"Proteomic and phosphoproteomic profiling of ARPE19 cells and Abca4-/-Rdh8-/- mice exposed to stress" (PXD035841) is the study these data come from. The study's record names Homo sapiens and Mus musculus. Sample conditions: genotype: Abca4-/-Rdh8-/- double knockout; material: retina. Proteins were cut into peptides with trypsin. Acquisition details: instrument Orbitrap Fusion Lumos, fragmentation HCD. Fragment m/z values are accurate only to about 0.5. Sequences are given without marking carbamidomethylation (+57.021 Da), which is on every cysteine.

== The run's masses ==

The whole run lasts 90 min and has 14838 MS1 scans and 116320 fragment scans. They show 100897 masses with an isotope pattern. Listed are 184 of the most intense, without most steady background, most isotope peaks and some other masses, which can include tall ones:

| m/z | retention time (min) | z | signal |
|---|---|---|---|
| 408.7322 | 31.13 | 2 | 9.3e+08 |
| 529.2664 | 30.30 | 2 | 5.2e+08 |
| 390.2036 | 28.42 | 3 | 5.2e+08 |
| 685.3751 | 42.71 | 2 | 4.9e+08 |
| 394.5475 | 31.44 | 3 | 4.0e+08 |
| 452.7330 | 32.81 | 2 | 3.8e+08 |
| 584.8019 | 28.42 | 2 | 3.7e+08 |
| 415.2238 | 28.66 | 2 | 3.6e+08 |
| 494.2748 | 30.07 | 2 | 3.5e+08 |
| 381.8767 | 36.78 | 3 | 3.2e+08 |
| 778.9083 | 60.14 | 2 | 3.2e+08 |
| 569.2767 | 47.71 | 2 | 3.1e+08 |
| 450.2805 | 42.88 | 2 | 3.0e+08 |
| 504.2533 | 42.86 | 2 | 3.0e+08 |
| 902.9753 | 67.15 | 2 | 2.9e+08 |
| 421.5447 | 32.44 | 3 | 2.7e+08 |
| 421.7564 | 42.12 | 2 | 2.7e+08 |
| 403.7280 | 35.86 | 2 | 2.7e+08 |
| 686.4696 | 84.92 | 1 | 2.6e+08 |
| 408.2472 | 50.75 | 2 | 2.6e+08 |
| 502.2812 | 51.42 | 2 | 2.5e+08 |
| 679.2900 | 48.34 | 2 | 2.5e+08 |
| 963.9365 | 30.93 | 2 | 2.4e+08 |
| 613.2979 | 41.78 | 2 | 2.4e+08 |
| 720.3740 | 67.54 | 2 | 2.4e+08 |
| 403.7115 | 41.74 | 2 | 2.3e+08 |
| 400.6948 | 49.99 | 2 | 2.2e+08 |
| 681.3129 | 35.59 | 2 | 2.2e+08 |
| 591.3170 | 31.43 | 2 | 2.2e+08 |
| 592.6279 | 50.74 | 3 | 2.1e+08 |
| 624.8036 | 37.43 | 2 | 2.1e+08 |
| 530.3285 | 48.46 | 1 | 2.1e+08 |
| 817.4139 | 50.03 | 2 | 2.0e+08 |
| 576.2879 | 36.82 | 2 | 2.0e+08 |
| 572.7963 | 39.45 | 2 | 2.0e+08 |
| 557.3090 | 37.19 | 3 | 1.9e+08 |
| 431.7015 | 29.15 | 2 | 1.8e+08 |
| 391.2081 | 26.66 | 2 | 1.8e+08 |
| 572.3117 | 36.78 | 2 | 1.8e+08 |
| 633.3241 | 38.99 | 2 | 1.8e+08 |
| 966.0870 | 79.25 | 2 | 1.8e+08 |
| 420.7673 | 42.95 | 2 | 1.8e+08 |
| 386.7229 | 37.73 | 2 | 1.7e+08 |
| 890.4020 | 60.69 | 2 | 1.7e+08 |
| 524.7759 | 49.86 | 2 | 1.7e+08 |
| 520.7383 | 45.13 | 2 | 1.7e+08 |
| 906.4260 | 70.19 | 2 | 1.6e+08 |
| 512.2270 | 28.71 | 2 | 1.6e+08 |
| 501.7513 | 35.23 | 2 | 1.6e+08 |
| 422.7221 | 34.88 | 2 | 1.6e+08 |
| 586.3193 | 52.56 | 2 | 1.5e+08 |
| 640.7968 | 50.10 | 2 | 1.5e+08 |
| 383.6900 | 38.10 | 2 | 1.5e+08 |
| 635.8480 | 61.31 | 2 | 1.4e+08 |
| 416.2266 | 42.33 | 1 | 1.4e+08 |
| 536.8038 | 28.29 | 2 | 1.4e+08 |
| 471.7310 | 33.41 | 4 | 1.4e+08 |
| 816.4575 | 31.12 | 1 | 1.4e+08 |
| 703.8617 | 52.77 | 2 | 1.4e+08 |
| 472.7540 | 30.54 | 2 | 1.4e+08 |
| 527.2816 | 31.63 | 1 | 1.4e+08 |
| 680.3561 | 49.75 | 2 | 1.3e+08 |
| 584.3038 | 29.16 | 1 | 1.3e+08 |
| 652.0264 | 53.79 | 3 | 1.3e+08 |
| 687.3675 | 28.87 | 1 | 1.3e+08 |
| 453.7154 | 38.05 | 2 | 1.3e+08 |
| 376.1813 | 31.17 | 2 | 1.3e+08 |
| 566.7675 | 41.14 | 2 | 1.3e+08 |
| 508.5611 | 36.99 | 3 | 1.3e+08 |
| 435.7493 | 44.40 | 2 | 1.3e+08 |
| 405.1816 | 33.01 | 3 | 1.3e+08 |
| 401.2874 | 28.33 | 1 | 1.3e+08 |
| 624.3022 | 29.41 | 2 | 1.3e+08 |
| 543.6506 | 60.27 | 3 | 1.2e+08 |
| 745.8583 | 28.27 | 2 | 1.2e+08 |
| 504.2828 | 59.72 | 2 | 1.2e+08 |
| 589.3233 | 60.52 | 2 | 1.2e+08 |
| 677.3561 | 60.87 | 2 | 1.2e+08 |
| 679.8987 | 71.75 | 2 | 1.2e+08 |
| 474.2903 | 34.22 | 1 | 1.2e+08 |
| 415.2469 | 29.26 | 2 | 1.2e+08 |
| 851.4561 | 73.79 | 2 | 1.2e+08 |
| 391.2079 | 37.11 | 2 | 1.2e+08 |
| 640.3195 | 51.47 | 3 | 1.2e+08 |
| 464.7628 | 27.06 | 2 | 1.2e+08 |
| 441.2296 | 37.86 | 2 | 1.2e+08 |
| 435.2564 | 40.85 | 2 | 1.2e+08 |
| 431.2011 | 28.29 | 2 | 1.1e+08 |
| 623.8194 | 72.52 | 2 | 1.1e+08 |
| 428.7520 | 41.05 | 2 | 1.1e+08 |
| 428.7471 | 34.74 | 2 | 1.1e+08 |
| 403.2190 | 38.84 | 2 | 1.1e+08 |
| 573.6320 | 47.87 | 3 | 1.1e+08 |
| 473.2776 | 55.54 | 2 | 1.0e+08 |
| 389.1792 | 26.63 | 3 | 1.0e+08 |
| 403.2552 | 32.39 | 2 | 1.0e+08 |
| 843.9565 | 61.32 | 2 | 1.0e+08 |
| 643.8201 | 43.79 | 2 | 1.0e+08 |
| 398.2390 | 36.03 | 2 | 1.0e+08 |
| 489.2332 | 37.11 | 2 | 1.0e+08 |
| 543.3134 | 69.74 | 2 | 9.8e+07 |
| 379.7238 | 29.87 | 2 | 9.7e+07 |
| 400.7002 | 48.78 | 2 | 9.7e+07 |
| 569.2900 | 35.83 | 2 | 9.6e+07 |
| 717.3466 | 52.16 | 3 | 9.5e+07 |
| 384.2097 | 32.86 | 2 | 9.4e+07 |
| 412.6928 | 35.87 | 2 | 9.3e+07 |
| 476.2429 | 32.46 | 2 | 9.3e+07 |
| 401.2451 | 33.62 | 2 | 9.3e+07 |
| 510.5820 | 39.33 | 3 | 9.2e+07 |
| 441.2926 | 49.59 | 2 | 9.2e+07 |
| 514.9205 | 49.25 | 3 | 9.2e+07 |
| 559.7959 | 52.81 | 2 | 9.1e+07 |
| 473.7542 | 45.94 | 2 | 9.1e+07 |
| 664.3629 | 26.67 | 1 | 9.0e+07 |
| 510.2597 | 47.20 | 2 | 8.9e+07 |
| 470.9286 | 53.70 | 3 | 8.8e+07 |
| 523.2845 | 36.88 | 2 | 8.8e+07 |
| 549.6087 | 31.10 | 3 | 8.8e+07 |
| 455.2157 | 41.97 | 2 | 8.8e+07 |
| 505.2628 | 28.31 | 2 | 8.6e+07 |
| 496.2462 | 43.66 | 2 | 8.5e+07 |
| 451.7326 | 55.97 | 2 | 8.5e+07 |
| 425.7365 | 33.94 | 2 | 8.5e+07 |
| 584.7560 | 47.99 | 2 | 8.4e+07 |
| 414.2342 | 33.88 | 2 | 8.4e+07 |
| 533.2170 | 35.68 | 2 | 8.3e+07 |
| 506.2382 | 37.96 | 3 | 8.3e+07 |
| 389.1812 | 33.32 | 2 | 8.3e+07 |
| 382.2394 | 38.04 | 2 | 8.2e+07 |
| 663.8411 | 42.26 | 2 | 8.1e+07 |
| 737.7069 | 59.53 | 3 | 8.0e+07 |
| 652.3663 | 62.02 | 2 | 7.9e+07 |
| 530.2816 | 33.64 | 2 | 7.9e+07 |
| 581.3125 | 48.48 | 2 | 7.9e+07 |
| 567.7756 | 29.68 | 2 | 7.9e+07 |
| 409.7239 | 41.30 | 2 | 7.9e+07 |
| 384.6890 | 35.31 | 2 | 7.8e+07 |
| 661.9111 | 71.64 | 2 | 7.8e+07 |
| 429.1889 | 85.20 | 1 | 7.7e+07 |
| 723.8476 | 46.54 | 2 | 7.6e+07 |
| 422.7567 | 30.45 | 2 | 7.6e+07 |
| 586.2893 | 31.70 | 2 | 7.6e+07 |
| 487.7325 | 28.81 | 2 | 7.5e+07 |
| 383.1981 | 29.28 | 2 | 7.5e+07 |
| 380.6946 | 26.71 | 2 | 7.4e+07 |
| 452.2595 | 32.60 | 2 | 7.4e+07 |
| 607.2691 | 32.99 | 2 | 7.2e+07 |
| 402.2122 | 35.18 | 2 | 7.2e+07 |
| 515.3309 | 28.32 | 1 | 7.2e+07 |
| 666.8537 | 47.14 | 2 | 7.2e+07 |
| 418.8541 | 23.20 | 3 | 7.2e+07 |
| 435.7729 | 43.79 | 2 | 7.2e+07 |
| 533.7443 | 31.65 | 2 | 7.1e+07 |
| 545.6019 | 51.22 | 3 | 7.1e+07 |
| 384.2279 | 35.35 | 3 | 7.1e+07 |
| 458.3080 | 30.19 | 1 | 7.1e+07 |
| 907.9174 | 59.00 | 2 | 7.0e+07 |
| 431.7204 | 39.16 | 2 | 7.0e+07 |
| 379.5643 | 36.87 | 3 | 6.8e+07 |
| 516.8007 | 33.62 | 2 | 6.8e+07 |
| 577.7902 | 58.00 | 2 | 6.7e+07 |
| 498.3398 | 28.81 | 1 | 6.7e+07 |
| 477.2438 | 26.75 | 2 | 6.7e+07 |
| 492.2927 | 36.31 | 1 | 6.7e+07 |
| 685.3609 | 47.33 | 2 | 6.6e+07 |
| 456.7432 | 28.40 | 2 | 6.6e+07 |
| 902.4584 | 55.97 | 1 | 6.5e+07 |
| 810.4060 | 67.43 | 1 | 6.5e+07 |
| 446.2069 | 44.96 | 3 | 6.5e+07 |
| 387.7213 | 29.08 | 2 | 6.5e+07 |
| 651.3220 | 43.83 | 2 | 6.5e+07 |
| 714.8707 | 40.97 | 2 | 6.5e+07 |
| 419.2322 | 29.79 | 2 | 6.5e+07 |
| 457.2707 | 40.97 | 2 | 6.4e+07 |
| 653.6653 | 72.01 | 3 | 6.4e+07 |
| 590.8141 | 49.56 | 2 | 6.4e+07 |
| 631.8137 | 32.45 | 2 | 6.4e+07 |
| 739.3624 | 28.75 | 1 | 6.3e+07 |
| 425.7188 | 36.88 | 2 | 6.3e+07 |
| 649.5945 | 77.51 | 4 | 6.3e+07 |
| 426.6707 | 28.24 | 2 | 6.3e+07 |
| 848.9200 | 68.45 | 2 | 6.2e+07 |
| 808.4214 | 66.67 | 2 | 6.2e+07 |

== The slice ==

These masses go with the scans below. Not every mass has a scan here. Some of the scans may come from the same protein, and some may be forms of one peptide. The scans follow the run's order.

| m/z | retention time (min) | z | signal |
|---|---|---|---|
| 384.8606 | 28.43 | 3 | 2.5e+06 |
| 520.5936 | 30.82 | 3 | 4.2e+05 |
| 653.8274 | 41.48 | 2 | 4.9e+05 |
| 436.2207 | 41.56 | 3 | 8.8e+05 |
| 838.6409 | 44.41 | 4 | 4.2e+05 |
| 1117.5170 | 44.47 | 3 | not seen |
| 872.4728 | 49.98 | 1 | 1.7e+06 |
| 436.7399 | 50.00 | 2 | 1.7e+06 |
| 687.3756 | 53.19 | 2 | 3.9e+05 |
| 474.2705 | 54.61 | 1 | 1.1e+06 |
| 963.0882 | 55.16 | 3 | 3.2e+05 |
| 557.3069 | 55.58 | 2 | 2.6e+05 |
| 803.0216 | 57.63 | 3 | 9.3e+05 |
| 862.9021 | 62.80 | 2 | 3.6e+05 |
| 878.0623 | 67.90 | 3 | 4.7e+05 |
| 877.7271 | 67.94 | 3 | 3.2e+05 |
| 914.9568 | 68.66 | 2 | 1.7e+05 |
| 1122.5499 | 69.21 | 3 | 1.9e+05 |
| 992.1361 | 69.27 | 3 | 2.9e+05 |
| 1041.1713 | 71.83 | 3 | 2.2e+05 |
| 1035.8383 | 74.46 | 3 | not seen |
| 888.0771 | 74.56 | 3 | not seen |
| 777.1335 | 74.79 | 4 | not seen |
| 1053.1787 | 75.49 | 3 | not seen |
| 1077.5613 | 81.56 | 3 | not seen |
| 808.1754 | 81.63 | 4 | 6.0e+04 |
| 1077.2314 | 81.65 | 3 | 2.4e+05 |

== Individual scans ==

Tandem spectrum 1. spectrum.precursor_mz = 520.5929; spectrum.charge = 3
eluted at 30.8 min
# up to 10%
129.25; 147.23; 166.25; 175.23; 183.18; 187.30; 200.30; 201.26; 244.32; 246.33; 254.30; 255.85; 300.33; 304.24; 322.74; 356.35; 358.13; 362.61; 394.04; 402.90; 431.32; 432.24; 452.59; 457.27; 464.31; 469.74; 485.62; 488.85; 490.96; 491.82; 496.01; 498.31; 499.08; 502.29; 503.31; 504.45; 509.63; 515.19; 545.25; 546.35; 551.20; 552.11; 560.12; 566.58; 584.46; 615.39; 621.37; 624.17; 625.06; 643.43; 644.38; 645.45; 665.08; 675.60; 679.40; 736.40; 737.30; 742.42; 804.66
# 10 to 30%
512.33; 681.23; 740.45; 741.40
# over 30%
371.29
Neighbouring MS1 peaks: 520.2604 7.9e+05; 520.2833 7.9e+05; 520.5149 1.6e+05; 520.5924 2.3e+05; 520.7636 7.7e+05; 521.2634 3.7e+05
Fragment ions: [(175.23, "y1"), (432.24, "y3"), (546.35, "y4"), (402.90, "y6++"), (681.23, "y11++"), (200.30, "b2")]
Possible sequences: {"AQLEQSVEENKER": "99%"}
Source protein: Neurabin-2 (Ppp1r9b, Q6R891)

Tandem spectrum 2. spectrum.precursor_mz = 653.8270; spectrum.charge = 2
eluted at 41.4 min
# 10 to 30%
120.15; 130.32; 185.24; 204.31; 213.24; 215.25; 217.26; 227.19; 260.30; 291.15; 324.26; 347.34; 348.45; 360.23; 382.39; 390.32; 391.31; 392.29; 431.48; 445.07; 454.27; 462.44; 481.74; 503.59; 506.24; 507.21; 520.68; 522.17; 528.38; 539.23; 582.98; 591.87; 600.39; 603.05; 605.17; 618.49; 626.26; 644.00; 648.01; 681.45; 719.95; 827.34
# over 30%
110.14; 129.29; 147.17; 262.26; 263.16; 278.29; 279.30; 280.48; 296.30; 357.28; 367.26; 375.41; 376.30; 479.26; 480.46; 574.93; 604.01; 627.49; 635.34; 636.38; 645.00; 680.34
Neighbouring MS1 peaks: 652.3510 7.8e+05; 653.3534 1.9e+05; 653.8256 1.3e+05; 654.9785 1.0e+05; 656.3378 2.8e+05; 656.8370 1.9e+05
Fragment ions: [(147.17, "y1"), (204.31, "y2"), (291.15, "y3"), (454.27, "y4"), (680.34, "y6"), (827.34, "y7"), (574.93, "y10++"), (618.49, "y11++"), (296.30, "b3"), (367.26, "b4"), (627.49, "b6"), (129.29, "y1-H2O"), (278.29, "b3-H2O"), (462.44, "b5-H2O"), (645.00, "precursor-H2O++"), (110.14, "immonium H"), (120.15, "immonium F"), (681.45, "y6 isotope")]
Possible sequences: {"ASHALFPEYSGK": "99%"}
Source protein: a variant or close relative of Apoptotic chromatin condensation inducer in the nucleus (Acin1, Q9JIX8)

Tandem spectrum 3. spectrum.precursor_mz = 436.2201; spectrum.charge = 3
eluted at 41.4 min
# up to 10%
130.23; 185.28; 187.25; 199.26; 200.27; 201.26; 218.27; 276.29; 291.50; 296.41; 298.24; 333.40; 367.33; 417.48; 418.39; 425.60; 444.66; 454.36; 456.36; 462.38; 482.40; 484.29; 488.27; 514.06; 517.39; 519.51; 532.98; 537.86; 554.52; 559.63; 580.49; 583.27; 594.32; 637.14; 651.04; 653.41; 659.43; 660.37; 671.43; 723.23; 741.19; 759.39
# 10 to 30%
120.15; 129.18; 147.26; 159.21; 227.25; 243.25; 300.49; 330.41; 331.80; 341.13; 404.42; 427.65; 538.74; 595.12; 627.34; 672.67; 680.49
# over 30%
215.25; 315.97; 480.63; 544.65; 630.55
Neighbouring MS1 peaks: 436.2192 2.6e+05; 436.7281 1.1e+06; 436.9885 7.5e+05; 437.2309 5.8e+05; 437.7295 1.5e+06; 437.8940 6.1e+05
Same neutral mass as scan 2, in a different charge state and at about the same time. The peaks in common include that scan's b4, y1, y4 and y6.
Fragment ions: [(147.26, "y1"), (454.36, "y4"), (583.27, "y5"), (680.49, "y6"), (341.13, "y6++"), (159.21, "b2"), (367.33, "b4"), (427.65, "b8++"), (129.18, "y1-H2O"), (187.25, "y2-NH3"), (120.15, "immonium F")]
Possible sequences: {"ASHALFPEYSGK": "99%"}
Source protein: a variant or close relative of Apoptotic chromatin condensation inducer in the nucleus (Acin1, Q9JIX8)

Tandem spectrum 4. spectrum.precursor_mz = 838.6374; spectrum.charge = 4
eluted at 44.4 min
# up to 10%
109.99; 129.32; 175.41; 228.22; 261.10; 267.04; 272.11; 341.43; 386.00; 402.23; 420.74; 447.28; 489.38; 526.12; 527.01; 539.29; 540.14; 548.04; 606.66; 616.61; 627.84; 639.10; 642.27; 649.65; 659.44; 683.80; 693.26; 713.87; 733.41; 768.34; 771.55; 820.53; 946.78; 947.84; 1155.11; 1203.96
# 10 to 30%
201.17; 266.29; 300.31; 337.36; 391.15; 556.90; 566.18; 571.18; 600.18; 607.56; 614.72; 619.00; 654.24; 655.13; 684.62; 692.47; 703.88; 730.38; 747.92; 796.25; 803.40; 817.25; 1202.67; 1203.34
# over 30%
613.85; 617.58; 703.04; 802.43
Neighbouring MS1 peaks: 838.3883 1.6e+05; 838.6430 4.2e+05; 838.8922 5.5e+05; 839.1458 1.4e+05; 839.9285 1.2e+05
Fragment ions: [(391.15, "y3"), (617.58, "y5"), (730.38, "y6"), (649.65, "y11++"), (1203.34, "y22++"), (802.43, "y22+++"), (489.38, "b4"), (571.18, "b10++"), (606.66, "b11++"), (642.27, "b12++"), (272.11, "b2-NH3"), (261.10, "a2"), (600.18, "b5-H2O or y5-NH3"), (613.85, "y16+++ or b17+++"), (109.99, "immonium H")]
Possible sequences: {"KCEAEEAEPPAATQPQTSETQ[Deamidated]ISHLPESER": "65%", "KCEAEEAEPPAATQPQTSETQISHLPESER isolated at M+1": "10%", "KCEAEEAEPPAATQ[Deamidated]PQTSETQISHLPESER": "5%", "KCEAEEAEPPAATQPQ[Deamidated]TSETQISHLPESER": "5%"}
Source protein: a variant or close relative of Apoptotic chromatin condensation inducer in the nucleus (Acin1, Q9JIX8)

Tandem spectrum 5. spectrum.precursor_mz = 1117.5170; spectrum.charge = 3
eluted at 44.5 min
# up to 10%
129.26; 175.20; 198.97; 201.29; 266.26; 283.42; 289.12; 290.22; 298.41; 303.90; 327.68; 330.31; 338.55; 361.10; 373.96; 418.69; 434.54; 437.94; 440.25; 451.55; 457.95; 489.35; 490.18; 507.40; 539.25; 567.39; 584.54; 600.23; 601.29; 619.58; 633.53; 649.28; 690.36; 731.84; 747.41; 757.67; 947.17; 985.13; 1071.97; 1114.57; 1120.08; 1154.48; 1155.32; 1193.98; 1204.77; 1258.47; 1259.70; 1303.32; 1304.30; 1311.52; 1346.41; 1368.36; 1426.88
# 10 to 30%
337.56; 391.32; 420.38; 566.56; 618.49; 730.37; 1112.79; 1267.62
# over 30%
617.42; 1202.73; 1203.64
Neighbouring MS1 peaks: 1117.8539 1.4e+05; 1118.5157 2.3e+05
Fragment ions: [(175.20, "y1"), (391.32, "y3"), (617.42, "y5"), (1154.48, "y21++"), (1202.73, "y22++"), (289.12, "b2"), (489.35, "b4"), (747.41, "b6"), (1258.47, "y23-H2O++"), (730.37, "b6-NH3 or y6"), (618.49, "y5 isotope")]
Possible sequences: {"KCEAEEAEPPAATQPQTSETQISHLPESER": "90%"}
Source protein: a variant or close relative of Apoptotic chromatin condensation inducer in the nucleus (Acin1, Q9JIX8)

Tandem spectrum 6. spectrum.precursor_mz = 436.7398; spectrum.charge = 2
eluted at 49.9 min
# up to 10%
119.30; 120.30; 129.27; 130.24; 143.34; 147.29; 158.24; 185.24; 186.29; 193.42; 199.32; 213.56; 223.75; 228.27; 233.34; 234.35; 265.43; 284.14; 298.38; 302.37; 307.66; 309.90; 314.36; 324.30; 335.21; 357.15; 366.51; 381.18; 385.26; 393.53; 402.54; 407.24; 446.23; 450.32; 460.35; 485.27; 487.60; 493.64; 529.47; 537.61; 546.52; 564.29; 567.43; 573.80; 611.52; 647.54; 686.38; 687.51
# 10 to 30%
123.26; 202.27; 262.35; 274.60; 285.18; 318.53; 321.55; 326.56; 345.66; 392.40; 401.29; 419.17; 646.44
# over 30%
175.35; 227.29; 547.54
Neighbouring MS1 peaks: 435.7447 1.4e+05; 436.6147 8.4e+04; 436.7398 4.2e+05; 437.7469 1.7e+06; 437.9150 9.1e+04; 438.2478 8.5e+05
Fragment ions: [(147.29, "y1"), (234.35, "y2"), (321.55, "y3"), (450.32, "y4"), (547.54, "y5"), (274.60, "y5++"), (646.44, "y6"), (227.29, "b2"), (326.56, "b3"), (129.27, "y1-H2O"), (529.47, "y5-H2O"), (199.32, "a2"), (298.38, "a3"), (647.54, "y6 isotope")]
Possible sequences: {"[Acetyl]-ALVPESSK": "98%"}
Source protein: LBH domain containing 1 (Lbhd1, A0A087WPA0)

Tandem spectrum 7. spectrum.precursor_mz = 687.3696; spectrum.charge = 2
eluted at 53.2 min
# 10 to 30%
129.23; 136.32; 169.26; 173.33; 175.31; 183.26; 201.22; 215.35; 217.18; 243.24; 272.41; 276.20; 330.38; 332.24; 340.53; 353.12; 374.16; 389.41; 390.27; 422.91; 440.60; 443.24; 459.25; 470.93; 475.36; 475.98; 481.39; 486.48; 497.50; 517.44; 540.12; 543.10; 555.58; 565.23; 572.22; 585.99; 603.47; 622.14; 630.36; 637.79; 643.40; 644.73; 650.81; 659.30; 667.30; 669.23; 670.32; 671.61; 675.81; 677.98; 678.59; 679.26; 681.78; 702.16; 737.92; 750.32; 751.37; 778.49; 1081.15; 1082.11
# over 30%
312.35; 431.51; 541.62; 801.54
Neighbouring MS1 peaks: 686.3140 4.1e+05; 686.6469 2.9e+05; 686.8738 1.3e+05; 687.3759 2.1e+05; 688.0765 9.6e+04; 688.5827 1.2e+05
Fragment ions: [(175.31, "y1"), (389.41, "y3"), (517.44, "y4"), (801.54, "y7"), (201.22, "b2"), (330.38, "b3"), (443.24, "b4"), (572.22, "b5"), (183.26, "b2-H2O"), (312.35, "b3-H2O"), (173.33, "a2"), (630.36, "y5 or y11++"), (677.98, "precursor-H2O++")]
Possible sequences: {"ISELEGNLQTLR isolated at M+1": "70%", "ISELEGN[Deamidated]LQTLR": "10%"}
Deamidation and a 13C precursor both add about 1 Da.
Source protein: Neurabin-2 (Ppp1r9b, Q6R891), if the peptide is right

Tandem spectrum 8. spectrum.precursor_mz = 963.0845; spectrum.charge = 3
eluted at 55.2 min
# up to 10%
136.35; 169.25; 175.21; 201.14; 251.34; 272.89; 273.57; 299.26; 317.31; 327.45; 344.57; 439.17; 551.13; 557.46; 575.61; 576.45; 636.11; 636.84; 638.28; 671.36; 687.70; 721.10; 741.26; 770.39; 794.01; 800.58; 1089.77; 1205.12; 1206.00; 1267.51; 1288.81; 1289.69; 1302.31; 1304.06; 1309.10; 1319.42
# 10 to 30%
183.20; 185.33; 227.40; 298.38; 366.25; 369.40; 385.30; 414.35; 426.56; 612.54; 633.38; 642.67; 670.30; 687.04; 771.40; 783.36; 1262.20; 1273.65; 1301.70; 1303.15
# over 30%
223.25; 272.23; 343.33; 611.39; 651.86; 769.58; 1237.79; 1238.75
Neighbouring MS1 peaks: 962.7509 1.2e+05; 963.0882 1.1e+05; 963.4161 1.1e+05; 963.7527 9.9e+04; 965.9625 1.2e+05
Fragment ions: no assignments
Possible sequences: unassigned

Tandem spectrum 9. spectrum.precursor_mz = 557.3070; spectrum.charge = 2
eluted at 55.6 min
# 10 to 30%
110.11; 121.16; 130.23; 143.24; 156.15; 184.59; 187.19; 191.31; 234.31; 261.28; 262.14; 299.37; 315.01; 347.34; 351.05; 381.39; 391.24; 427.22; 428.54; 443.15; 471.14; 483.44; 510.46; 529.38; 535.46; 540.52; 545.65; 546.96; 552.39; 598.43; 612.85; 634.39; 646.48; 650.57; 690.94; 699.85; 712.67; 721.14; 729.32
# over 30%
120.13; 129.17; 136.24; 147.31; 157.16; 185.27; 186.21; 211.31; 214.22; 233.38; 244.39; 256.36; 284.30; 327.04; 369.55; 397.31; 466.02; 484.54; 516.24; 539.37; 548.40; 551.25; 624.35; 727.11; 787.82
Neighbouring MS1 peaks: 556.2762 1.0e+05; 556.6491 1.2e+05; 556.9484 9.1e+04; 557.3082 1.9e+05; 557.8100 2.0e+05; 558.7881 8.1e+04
Fragment ions: [(156.15, "y1"), (284.30, "y2"), (397.31, "y3"), (510.46, "y4"), (624.35, "y5"), (787.82, "y6"), (185.27, "b2"), (256.36, "b3"), (157.16, "a2"), (299.37, "a4"), (548.40, "precursor-H2O++"), (110.11, "immonium H"), (136.24, "immonium Y")]
Possible sequences: {"LAAAYNLLQH": "99%"}
Source protein: ATP-dependent 6-phosphofructokinase, liver type (Pfkl, P12382)

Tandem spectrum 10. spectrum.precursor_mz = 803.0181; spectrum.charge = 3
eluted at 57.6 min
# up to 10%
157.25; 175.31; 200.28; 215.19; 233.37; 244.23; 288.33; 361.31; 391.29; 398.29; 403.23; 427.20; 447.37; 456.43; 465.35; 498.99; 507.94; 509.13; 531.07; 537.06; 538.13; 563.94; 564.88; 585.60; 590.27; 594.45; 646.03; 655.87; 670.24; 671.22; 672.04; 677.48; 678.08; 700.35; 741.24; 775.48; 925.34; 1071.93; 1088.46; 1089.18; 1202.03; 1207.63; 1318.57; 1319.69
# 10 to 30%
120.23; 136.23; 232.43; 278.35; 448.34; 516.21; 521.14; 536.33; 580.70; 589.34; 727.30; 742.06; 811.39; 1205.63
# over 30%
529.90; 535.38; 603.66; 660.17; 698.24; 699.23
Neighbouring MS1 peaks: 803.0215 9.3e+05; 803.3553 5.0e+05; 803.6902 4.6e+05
Fragment ions: [(175.31, "y1"), (232.43, "y2"), (361.31, "y3"), (448.34, "y4"), (535.38, "y5"), (698.24, "y6"), (811.39, "y7"), (427.20, "b3"), (727.30, "b5"), (465.35, "b7++"), (529.90, "b8++"), (1205.63, "b9"), (603.66, "b9++"), (1318.57, "b10"), (660.17, "b10++"), (741.24, "b11++"), (157.25, "y1-H2O"), (215.19, "y2-NH3"), (594.45, "b9-H2O++"), (120.23, "immonium F"), (136.23, "immonium Y"), (536.33, "y5 isotope"), (699.23, "y6 isotope"), (1319.69, "b10 isotope")]
Possible sequences: {"CHEHYTTEFLYNLYSSEGR isolated at M+1": "85%"}
Source protein: ATP-dependent 6-phosphofructokinase, liver type (Pfkl, P12382)

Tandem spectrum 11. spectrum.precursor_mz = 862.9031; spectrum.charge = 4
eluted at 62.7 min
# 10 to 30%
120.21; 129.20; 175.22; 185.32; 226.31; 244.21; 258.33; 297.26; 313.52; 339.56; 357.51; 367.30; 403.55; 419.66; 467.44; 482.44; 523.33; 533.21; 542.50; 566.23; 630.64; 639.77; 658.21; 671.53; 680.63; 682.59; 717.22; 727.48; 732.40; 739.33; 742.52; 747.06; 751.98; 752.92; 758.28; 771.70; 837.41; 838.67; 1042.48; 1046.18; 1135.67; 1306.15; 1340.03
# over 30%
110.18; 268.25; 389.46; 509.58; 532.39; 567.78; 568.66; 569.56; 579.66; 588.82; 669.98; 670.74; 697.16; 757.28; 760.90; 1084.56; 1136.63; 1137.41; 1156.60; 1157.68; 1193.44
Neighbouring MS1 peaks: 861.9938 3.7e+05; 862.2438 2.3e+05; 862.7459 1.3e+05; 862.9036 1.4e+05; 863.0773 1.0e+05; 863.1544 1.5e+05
Fragment ions: no assignments
Possible sequences: unassigned

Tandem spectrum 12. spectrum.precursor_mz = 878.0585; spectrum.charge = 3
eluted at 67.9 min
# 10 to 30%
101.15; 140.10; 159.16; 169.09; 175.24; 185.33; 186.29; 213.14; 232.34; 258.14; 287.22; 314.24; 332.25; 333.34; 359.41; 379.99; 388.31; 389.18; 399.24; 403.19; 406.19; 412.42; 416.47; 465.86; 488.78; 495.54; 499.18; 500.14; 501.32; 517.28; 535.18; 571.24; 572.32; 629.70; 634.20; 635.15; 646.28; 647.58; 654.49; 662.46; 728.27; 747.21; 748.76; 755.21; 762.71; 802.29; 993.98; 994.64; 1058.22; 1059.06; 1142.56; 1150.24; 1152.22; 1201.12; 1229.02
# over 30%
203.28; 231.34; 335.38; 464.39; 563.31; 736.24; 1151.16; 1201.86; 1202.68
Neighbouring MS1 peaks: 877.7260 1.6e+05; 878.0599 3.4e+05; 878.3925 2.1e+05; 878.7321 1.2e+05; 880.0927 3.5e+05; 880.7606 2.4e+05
Fragment ions: [(175.24, "y1"), (335.38, "y2"), (464.39, "y3"), (563.31, "y4"), (634.20, "y5"), (736.24, "y12++"), (993.98, "y16++"), (1151.16, "y19++"), (1201.86, "y20++"), (231.34, "b2"), (332.25, "b3"), (517.28, "b5"), (646.28, "b6"), (213.14, "b2-H2O"), (314.24, "b3-H2O"), (203.28, "a2")]
Possible sequences: {"TETGQELECLQ[Deamidated]DHLDDLAVECR": "70%", "TETGQELECLQDHLDDLAVECR isolated at M+1": "15%"}
Deamidation and a 13C precursor both add about 1 Da.
Source protein: Golgi apparatus protein 1 (Glg1, Q61543)

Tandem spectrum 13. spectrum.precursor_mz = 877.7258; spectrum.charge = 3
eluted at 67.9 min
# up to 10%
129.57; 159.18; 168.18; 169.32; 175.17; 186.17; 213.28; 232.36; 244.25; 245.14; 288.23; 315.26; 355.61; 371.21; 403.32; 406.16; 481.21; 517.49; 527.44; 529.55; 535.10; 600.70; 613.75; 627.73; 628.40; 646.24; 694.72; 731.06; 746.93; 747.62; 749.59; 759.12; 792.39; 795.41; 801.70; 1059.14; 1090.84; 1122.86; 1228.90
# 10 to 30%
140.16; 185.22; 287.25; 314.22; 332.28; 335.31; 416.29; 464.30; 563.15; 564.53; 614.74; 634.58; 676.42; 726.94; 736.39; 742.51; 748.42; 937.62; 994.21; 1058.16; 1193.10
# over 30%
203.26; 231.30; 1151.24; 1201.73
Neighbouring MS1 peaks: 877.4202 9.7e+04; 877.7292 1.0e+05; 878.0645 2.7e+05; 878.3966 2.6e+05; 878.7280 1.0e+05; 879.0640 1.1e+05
Fragment ions: [(175.17, "y1"), (335.31, "y2"), (168.18, "y2++"), (464.30, "y3"), (563.15, "y4"), (634.58, "y5"), (747.62, "y6"), (1090.84, "y9"), (614.74, "y10++"), (792.39, "y13++"), (1058.16, "y17++"), (231.30, "b2"), (332.28, "b3"), (517.49, "b5"), (646.24, "b6"), (726.94, "y12-H2O++"), (213.28, "b2-H2O"), (314.22, "b3-H2O"), (371.21, "b4-H2O"), (628.40, "b6-H2O"), (203.26, "a2"), (742.51, "b7-NH3 or y18-H2O+++")]
Possible sequences: {"TETGQELECLQDHLDDLAVECR": "99%"}
Source protein: Golgi apparatus protein 1 (Glg1, Q61543)

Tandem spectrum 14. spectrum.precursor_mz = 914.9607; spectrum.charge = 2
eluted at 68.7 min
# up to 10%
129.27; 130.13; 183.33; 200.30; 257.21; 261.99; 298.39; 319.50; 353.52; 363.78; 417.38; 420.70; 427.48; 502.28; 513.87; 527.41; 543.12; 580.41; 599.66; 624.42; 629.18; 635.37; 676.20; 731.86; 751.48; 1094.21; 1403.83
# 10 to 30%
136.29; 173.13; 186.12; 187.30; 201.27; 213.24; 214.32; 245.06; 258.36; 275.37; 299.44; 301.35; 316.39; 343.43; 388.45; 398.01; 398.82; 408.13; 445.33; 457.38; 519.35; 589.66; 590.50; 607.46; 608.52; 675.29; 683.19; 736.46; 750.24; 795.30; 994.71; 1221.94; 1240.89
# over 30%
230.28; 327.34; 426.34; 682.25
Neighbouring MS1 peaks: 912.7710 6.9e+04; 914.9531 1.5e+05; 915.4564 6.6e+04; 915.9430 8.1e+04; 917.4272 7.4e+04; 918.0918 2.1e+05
Fragment ions: [(275.37, "y2"), (388.45, "y3"), (519.35, "y4"), (682.25, "y5"), (994.71, "y8"), (1221.94, "y10"), (201.27, "b2"), (316.39, "b3"), (445.33, "b4"), (608.52, "b5"), (736.46, "b6"), (129.27, "y1-H2O"), (257.21, "y2-H2O"), (258.36, "y2-NH3"), (183.33, "b2-H2O"), (298.39, "b3-H2O"), (173.13, "a2"), (417.38, "a4"), (580.41, "a5"), (136.29, "immonium Y"), (683.19, "y5 isotope")]
Possible sequences: {"SLDEYQVAQLYMIQK": "99%"}
Source protein: Membrane-associated phosphatidylinositol transfer protein 1 (Pitpnm1, O35954)

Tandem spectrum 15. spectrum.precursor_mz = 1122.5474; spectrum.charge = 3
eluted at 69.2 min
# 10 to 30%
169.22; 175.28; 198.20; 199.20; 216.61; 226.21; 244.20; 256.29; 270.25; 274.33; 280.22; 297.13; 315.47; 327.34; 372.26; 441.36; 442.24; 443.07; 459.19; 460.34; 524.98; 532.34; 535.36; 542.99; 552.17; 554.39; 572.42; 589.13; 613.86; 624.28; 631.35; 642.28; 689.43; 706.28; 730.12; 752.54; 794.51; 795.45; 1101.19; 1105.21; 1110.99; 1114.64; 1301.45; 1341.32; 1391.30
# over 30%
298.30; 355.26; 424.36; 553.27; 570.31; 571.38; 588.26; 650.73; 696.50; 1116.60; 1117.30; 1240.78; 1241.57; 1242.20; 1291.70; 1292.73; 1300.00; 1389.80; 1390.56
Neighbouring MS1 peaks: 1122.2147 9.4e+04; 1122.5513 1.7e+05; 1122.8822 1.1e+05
Fragment ions: [(175.28, "y1"), (274.33, "y2"), (532.34, "y4"), (631.35, "y5"), (794.51, "y6"), (1300.00, "y11"), (650.73, "y11++"), (1241.57, "y23++"), (1291.70, "y24++"), (1341.32, "y25++"), (1389.80, "y26++"), (244.20, "b2"), (315.47, "b3"), (372.26, "b4"), (459.19, "b5"), (588.26, "b6"), (256.29, "y2-H2O"), (226.21, "b2-H2O"), (355.26, "b4-NH3"), (441.36, "b5-H2O"), (570.31, "b6-H2O")]
Possible sequences: {"QDAGSEPVTPASLAALQSDVQ[Deamidated]PVGHDYVEEVR": "35%", "QDAGSEPVTPASLAALQ[Deamidated]SDVQPVGHDYVEEVR": "25%", "QDAGSEPVTPASLAALQSDVQPVGHDYVEEVR isolated at M+1": "15%"}
Source protein: Zinc finger RNA-binding protein (Zfr, O88532), if the peptide is right

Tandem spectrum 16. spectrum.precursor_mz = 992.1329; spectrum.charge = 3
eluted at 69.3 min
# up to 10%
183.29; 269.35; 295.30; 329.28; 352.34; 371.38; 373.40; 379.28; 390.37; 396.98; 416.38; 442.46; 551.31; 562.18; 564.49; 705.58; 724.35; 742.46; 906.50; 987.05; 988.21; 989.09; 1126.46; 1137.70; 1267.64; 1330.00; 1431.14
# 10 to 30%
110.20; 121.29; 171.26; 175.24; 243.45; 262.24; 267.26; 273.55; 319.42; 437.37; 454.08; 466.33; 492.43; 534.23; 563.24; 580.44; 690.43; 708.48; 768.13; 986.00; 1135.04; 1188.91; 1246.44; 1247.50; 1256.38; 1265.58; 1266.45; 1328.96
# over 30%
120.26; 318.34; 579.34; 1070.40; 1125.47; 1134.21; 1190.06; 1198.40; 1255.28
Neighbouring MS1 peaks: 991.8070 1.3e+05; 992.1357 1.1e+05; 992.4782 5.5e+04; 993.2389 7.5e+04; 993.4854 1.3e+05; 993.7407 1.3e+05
Fragment ions: [(175.24, "y1"), (416.38, "y3"), (708.48, "y5"), (906.50, "y7"), (454.08, "y7++"), (1265.58, "y10"), (1070.40, "y17++"), (1255.28, "y20++"), (1431.14, "y23++"), (171.26, "b2"), (318.34, "b3"), (1134.21, "b19++"), (768.13, "y12-H2O++"), (437.37, "a4"), (551.31, "a5"), (579.34, "y4 or b5"), (690.43, "y5-H2O or b6-NH3"), (120.26, "immonium F")]
Possible sequences: {"IGFFNQQYAEQ[Ammonia-loss]LRMEETPTEYLQR": "55%"}
Source protein: ATP-binding cassette sub-family F member 1 (ABCF1, Q8NE71, Homo sapiens), if the peptide is right

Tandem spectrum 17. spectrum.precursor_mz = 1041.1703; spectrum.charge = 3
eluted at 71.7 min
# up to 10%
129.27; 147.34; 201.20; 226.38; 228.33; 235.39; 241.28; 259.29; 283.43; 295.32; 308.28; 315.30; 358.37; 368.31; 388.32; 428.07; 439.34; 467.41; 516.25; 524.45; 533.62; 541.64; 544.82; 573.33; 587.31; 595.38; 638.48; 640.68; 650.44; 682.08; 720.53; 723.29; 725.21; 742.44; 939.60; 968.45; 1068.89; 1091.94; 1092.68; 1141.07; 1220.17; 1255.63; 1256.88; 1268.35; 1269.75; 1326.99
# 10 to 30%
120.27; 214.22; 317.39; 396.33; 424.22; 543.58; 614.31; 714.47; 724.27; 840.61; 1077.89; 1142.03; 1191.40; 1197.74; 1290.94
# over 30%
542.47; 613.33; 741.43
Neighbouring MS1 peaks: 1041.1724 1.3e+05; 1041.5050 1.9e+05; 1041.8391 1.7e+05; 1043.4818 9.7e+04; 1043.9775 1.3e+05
Fragment ions: [(147.34, "y1"), (317.39, "y3"), (542.47, "y5"), (613.33, "y6"), (741.43, "y7"), (840.61, "y8"), (939.60, "y9"), (1197.74, "y11"), (1077.89, "y21++"), (1268.35, "y24++"), (295.32, "b2"), (424.22, "b3"), (587.31, "b4"), (968.45, "b7"), (638.48, "b10++"), (682.08, "b11++"), (1191.40, "b21++"), (1290.94, "b23++"), (129.27, "y1-H2O"), (595.38, "y6-H2O"), (396.33, "a3"), (120.27, "immonium F"), (543.58, "y5 isotope"), (614.31, "y6 isotope"), (742.44, "y7 isotope")]
Possible sequences: {"FM[Oxidation]EYPHFPPLSTFGGAEEEVVQAPQGIK": "99%"}
Source protein: LBH domain containing 1 (Lbhd1, A0A087WPA0)

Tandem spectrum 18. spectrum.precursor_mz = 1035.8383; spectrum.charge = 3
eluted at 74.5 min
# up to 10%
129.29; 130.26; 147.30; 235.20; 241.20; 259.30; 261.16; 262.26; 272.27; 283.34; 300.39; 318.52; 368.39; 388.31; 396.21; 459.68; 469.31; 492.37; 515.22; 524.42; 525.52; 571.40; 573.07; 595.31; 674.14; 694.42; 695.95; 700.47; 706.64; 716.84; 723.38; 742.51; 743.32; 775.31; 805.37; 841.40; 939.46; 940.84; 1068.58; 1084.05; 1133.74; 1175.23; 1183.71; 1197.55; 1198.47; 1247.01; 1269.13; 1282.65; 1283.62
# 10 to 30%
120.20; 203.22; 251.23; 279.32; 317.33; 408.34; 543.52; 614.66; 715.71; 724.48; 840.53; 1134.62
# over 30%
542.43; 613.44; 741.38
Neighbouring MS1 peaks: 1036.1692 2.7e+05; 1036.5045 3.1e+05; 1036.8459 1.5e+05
Compared with scan 17, this peptide measures about 16.00 Da lighter. Shared peaks include that scan's y1, y3, y5, y6, y7, y8 and y11. Moved by the same mass, divided by the ion's charge: scan 17's b2 to 279.32, b3 to 408.34, b4 to 571.40, b23++ to 1282.65.
Fragment ions: [(147.30, "y1"), (317.33, "y3"), (542.43, "y5"), (613.44, "y6"), (741.38, "y7"), (840.53, "y8"), (1068.58, "y10"), (1197.55, "y11"), (279.32, "b2"), (408.34, "b3"), (571.40, "b4"), (805.37, "b6"), (1084.05, "b19++"), (1133.74, "b20++"), (1282.65, "b23++"), (524.42, "y5-H2O"), (261.16, "b2-H2O"), (251.23, "a2"), (724.48, "b12++ or y7-NH3"), (120.20, "immonium F"), (543.52, "y5 isotope"), (742.51, "y7 isotope"), (841.40, "y8 isotope"), (1198.47, "y11 isotope")]
Possible sequences: {"FMEYPHFPPLSTFGGAEEEVVQAPQGIK": "99%"}
Source protein: LBH domain containing 1 (Lbhd1, A0A087WPA0)

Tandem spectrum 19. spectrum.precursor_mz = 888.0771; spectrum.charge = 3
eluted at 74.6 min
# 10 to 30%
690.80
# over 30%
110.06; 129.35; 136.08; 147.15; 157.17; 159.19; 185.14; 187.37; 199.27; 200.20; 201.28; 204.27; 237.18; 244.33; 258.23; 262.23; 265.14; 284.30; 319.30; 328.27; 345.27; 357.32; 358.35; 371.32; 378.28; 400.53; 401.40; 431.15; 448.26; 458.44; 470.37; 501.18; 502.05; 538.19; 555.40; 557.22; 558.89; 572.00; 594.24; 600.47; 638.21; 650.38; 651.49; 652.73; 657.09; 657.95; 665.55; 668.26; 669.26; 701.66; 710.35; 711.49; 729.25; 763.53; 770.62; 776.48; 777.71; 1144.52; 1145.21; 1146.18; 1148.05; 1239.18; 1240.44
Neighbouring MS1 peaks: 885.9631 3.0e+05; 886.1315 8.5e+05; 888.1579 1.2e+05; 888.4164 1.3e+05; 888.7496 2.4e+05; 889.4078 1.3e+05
Fragment ions: [(147.15, "y1"), (244.33, "y2"), (358.35, "y3"), (600.47, "y5"), (770.62, "y7"), (185.14, "b2"), (371.32, "b3"), (665.55, "b11++"), (157.17, "a2"), (110.06, "immonium H"), (136.08, "immonium Y"), (159.19, "immonium W")]
Possible sequences: {"SPWSMDEN[Deamidated]LMHISYEAGILENPK": "45%", "SPWSMDENLMHISYEAGILENPK isolated at M+1": "15%"}
Deamidation and a 13C precursor both add about 1 Da.
Source protein: Argininosuccinate synthase (Ass1, P16460), if the peptide is right

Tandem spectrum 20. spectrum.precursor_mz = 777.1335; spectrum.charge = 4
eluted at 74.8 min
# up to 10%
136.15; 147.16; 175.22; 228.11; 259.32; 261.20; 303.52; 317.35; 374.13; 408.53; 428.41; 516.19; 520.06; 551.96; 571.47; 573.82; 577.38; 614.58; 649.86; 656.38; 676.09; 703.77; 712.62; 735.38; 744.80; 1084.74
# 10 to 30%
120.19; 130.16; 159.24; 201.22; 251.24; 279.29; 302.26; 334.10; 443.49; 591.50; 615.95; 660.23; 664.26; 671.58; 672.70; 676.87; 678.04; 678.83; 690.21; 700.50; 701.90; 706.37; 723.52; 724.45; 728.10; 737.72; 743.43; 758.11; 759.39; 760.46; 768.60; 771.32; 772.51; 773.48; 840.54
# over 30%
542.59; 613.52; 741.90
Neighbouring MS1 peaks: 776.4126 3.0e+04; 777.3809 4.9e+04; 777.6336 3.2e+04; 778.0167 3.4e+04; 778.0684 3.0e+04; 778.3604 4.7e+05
The same neutral mass as scan 18, at another charge and at about the same time. The peaks in common include scan 18's b2, b4, y1, y3, y5, y6 and y8.
Fragment ions: [(147.16, "y1"), (317.35, "y3"), (542.59, "y5"), (613.52, "y6"), (741.90, "y7"), (840.54, "y8"), (728.10, "y14++"), (279.29, "b2"), (571.47, "b4"), (428.41, "y4-NH3"), (723.52, "y7-H2O"), (261.20, "b2-H2O"), (251.24, "a2"), (120.19, "immonium F"), (136.15, "immonium Y"), (614.58, "y6 isotope")]
Possible sequences: {"FMEYPHFPPLSTFGGAEEEVVQAPQGIK": "99%"}
Source protein: LBH domain containing 1 (Lbhd1, A0A087WPA0)

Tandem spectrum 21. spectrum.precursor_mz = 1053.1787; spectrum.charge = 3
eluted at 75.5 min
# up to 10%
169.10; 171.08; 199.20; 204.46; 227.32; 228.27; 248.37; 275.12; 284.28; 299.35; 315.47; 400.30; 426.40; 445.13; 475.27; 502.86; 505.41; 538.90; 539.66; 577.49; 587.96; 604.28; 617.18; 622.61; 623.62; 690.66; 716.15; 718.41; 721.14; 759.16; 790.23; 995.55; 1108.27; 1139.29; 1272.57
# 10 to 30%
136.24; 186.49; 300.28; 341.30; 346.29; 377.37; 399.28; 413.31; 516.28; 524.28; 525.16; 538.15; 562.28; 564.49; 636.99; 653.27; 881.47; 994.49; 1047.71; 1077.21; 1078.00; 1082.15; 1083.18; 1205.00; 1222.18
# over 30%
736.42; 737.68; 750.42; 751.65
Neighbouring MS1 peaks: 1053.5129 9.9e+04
Fragment ions: [(377.37, "y3"), (524.28, "y4"), (653.27, "y5"), (750.42, "y6"), (881.47, "y7"), (994.49, "y8"), (199.20, "b2"), (736.42, "b7"), (538.90, "b10++"), (1272.57, "b12"), (636.99, "b12++"), (737.68, "b14++"), (1082.15, "b20++"), (718.41, "b7-H2O"), (171.08, "a2"), (284.28, "a3"), (136.24, "immonium Y"), (995.55, "y8 isotope")]
Possible sequences: {"VVLHDGDPNEPVSDYINANIIMPEFETK isolated at M+1": "70%", "VVLHDGDPNEPVSDYINAN[Deamidated]IIMPEFETK": "10%"}
Deamidation and a 13C precursor both add about 1 Da.
Source protein: Tyrosine-protein phosphatase non-receptor type 11 (Ptpn11, P35235), if the peptide is right

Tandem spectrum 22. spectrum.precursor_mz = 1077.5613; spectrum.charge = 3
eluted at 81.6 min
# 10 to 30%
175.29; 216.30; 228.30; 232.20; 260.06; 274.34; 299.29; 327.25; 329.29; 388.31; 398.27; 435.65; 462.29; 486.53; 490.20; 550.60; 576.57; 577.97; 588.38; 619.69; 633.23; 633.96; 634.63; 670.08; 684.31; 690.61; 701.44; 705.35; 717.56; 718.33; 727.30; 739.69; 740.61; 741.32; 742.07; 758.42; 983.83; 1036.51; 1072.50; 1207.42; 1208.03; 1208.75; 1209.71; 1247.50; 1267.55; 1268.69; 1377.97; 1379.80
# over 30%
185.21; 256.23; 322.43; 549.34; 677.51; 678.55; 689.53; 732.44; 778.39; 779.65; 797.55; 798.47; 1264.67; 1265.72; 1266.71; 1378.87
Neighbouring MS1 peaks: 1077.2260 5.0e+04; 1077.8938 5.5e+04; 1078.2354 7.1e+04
Fragment ions: [(175.29, "y1"), (322.43, "y2"), (549.34, "y4"), (677.51, "y6"), (778.39, "y7"), (1207.42, "y12"), (1264.67, "y13"), (1377.97, "y14"), (689.53, "y14++"), (758.42, "y22+++"), (185.21, "b2"), (256.23, "b3"), (327.25, "b4"), (490.20, "b5"), (718.33, "b7"), (633.96, "b12++"), (588.38, "b6-NH3"), (701.44, "b7-NH3"), (1268.69, "b25-H2O++"), (228.30, "a3"), (299.29, "a4"), (462.29, "a5"), (678.55, "y6 isotope")]
Possible sequences: {"LAAAYN[Deamidated]LLQHGITNLCVIGGDGSLTGANIFR": "85%", "LAAAYNLLQ[Deamidated]HGITNLCVIGGDGSLTGANIFR": "5%"}
The peaks do not settle the modification site.
Source protein: ATP-dependent 6-phosphofructokinase, liver type (Pfkl, P12382)

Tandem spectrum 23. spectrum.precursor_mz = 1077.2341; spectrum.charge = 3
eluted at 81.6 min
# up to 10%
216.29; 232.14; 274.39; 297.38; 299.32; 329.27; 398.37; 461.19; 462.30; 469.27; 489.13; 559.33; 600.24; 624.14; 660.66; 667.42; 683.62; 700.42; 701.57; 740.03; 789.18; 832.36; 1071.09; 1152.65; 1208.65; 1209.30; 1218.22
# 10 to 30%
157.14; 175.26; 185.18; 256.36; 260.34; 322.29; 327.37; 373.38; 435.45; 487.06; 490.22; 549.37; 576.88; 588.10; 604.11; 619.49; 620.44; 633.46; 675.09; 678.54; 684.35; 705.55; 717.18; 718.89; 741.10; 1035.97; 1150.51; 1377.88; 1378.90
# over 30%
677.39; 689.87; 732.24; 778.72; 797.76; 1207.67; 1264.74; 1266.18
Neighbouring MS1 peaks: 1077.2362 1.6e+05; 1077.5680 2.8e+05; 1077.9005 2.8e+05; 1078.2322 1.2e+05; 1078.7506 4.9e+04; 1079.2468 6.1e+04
Compared with scan 22, the neutral mass is about 0.98 Da lighter. Recurring here: scan 22's y1, y2, y4, y6, y7, y12, y13 and y14.
Fragment ions: [(175.26, "y1"), (322.29, "y2"), (435.45, "y3"), (549.37, "y4"), (620.44, "y5"), (677.39, "y6"), (778.72, "y7"), (1150.51, "y11"), (1207.67, "y12"), (1264.74, "y13"), (1377.88, "y14"), (185.18, "b2"), (256.36, "b3"), (327.37, "b4"), (490.22, "b5"), (1152.65, "b11"), (576.88, "b11++"), (684.35, "b13++"), (741.10, "b14++"), (797.76, "b15++"), (700.42, "b7-NH3"), (299.32, "a4"), (462.30, "a5"), (157.14, "a2 or y1-H2O"), (678.54, "y6 isotope"), (1208.65, "y12 isotope"), (1378.90, "y14 isotope")]
Possible sequences: {"LAAAYNLLQHGITNLCVIGGDGSLTGANIFR": "99%"}
Source protein: ATP-dependent 6-phosphofructokinase, liver type (Pfkl, P12382)

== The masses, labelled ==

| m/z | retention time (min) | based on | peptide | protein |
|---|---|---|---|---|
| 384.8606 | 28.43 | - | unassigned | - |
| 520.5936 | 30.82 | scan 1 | AQLEQSVEENKER | Ppp1r9b |
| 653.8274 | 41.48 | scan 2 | ASHALFPEYSGK | a variant or close relative of Acin1 |
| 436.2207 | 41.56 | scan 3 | ASHALFPEYSGK | a variant or close relative of Acin1 |
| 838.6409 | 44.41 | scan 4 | KCEAEEAEPPAATQPQTSETQ[Deamidated]ISHLPESER (modification uncertain) | a variant or close relative of Acin1 |
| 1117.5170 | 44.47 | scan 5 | KCEAEEAEPPAATQPQTSETQISHLPESER | a variant or close relative of Acin1 |
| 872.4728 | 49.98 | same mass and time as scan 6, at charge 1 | [Acetyl]-ALVPESSK | Lbhd1 |
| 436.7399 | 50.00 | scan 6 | [Acetyl]-ALVPESSK | Lbhd1 |
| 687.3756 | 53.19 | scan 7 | ISELEGNLQTLR isolated at M+1 (uncertain) | Ppp1r9b, if the peptide is right |
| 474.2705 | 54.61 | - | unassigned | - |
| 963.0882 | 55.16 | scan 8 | unassigned | - |
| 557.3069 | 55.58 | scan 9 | LAAAYNLLQH | Pfkl |
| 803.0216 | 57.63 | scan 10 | CHEHYTTEFLYNLYSSEGR isolated at M+1 | Pfkl |
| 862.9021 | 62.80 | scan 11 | unassigned | - |
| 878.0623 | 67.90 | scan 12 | TETGQELECLQ[Deamidated]DHLDDLAVECR (uncertain) | Glg1 |
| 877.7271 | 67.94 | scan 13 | TETGQELECLQDHLDDLAVECR | Glg1 |
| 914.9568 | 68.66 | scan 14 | SLDEYQVAQLYMIQK | Pitpnm1 |
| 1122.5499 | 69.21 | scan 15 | QDAGSEPVTPASLAALQSDVQ[Deamidated]PVGHDYVEEVR (only a guess) | Zfr, if the peptide is right |
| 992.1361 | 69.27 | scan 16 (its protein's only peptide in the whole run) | IGFFNQQYAEQ[Ammonia-loss]LRMEETPTEYLQR (uncertain) | ABCF1, if the peptide is right (rests on one peptide) |
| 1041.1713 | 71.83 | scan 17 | FM[Oxidation]EYPHFPPLSTFGGAEEEVVQAPQGIK | Lbhd1 |
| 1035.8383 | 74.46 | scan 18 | FMEYPHFPPLSTFGGAEEEVVQAPQGIK | Lbhd1 |
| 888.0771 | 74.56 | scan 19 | SPWSMDEN[Deamidated]LMHISYEAGILENPK (only a guess) | Ass1, if the peptide is right |
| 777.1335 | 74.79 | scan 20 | FMEYPHFPPLSTFGGAEEEVVQAPQGIK | Lbhd1 |
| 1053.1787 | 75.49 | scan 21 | VVLHDGDPNEPVSDYINANIIMPEFETK isolated at M+1 (uncertain) | Ptpn11, if the peptide is right |
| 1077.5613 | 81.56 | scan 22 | LAAAYN[Deamidated]LLQHGITNLCVIGGDGSLTGANIFR (site uncertain) | Pfkl |
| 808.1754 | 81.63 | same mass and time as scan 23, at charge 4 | LAAAYNLLQHGITNLCVIGGDGSLTGANIFR | Pfkl |
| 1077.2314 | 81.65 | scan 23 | LAAAYNLLQHGITNLCVIGGDGSLTGANIFR | Pfkl |

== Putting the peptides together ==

- Scans 2, 3, 4 and 5: 2 peptides of Apoptotic chromatin condensation inducer in the nucleus (Acin1, Q9JIX8) or of its close relatives.
- Scans 6, 17, 18 and 20: 2 peptides of LBH domain containing 1 (Lbhd1, A0A087WPA0). These scans cover residues 2-9 and 162-189 of its 259 residues.
- Scans 9, 10, 22 and 23: 3 peptides of ATP-dependent 6-phosphofructokinase, liver type (Pfkl, P12382). These scans cover residues 99-129 and 630-648 of its 780 residues.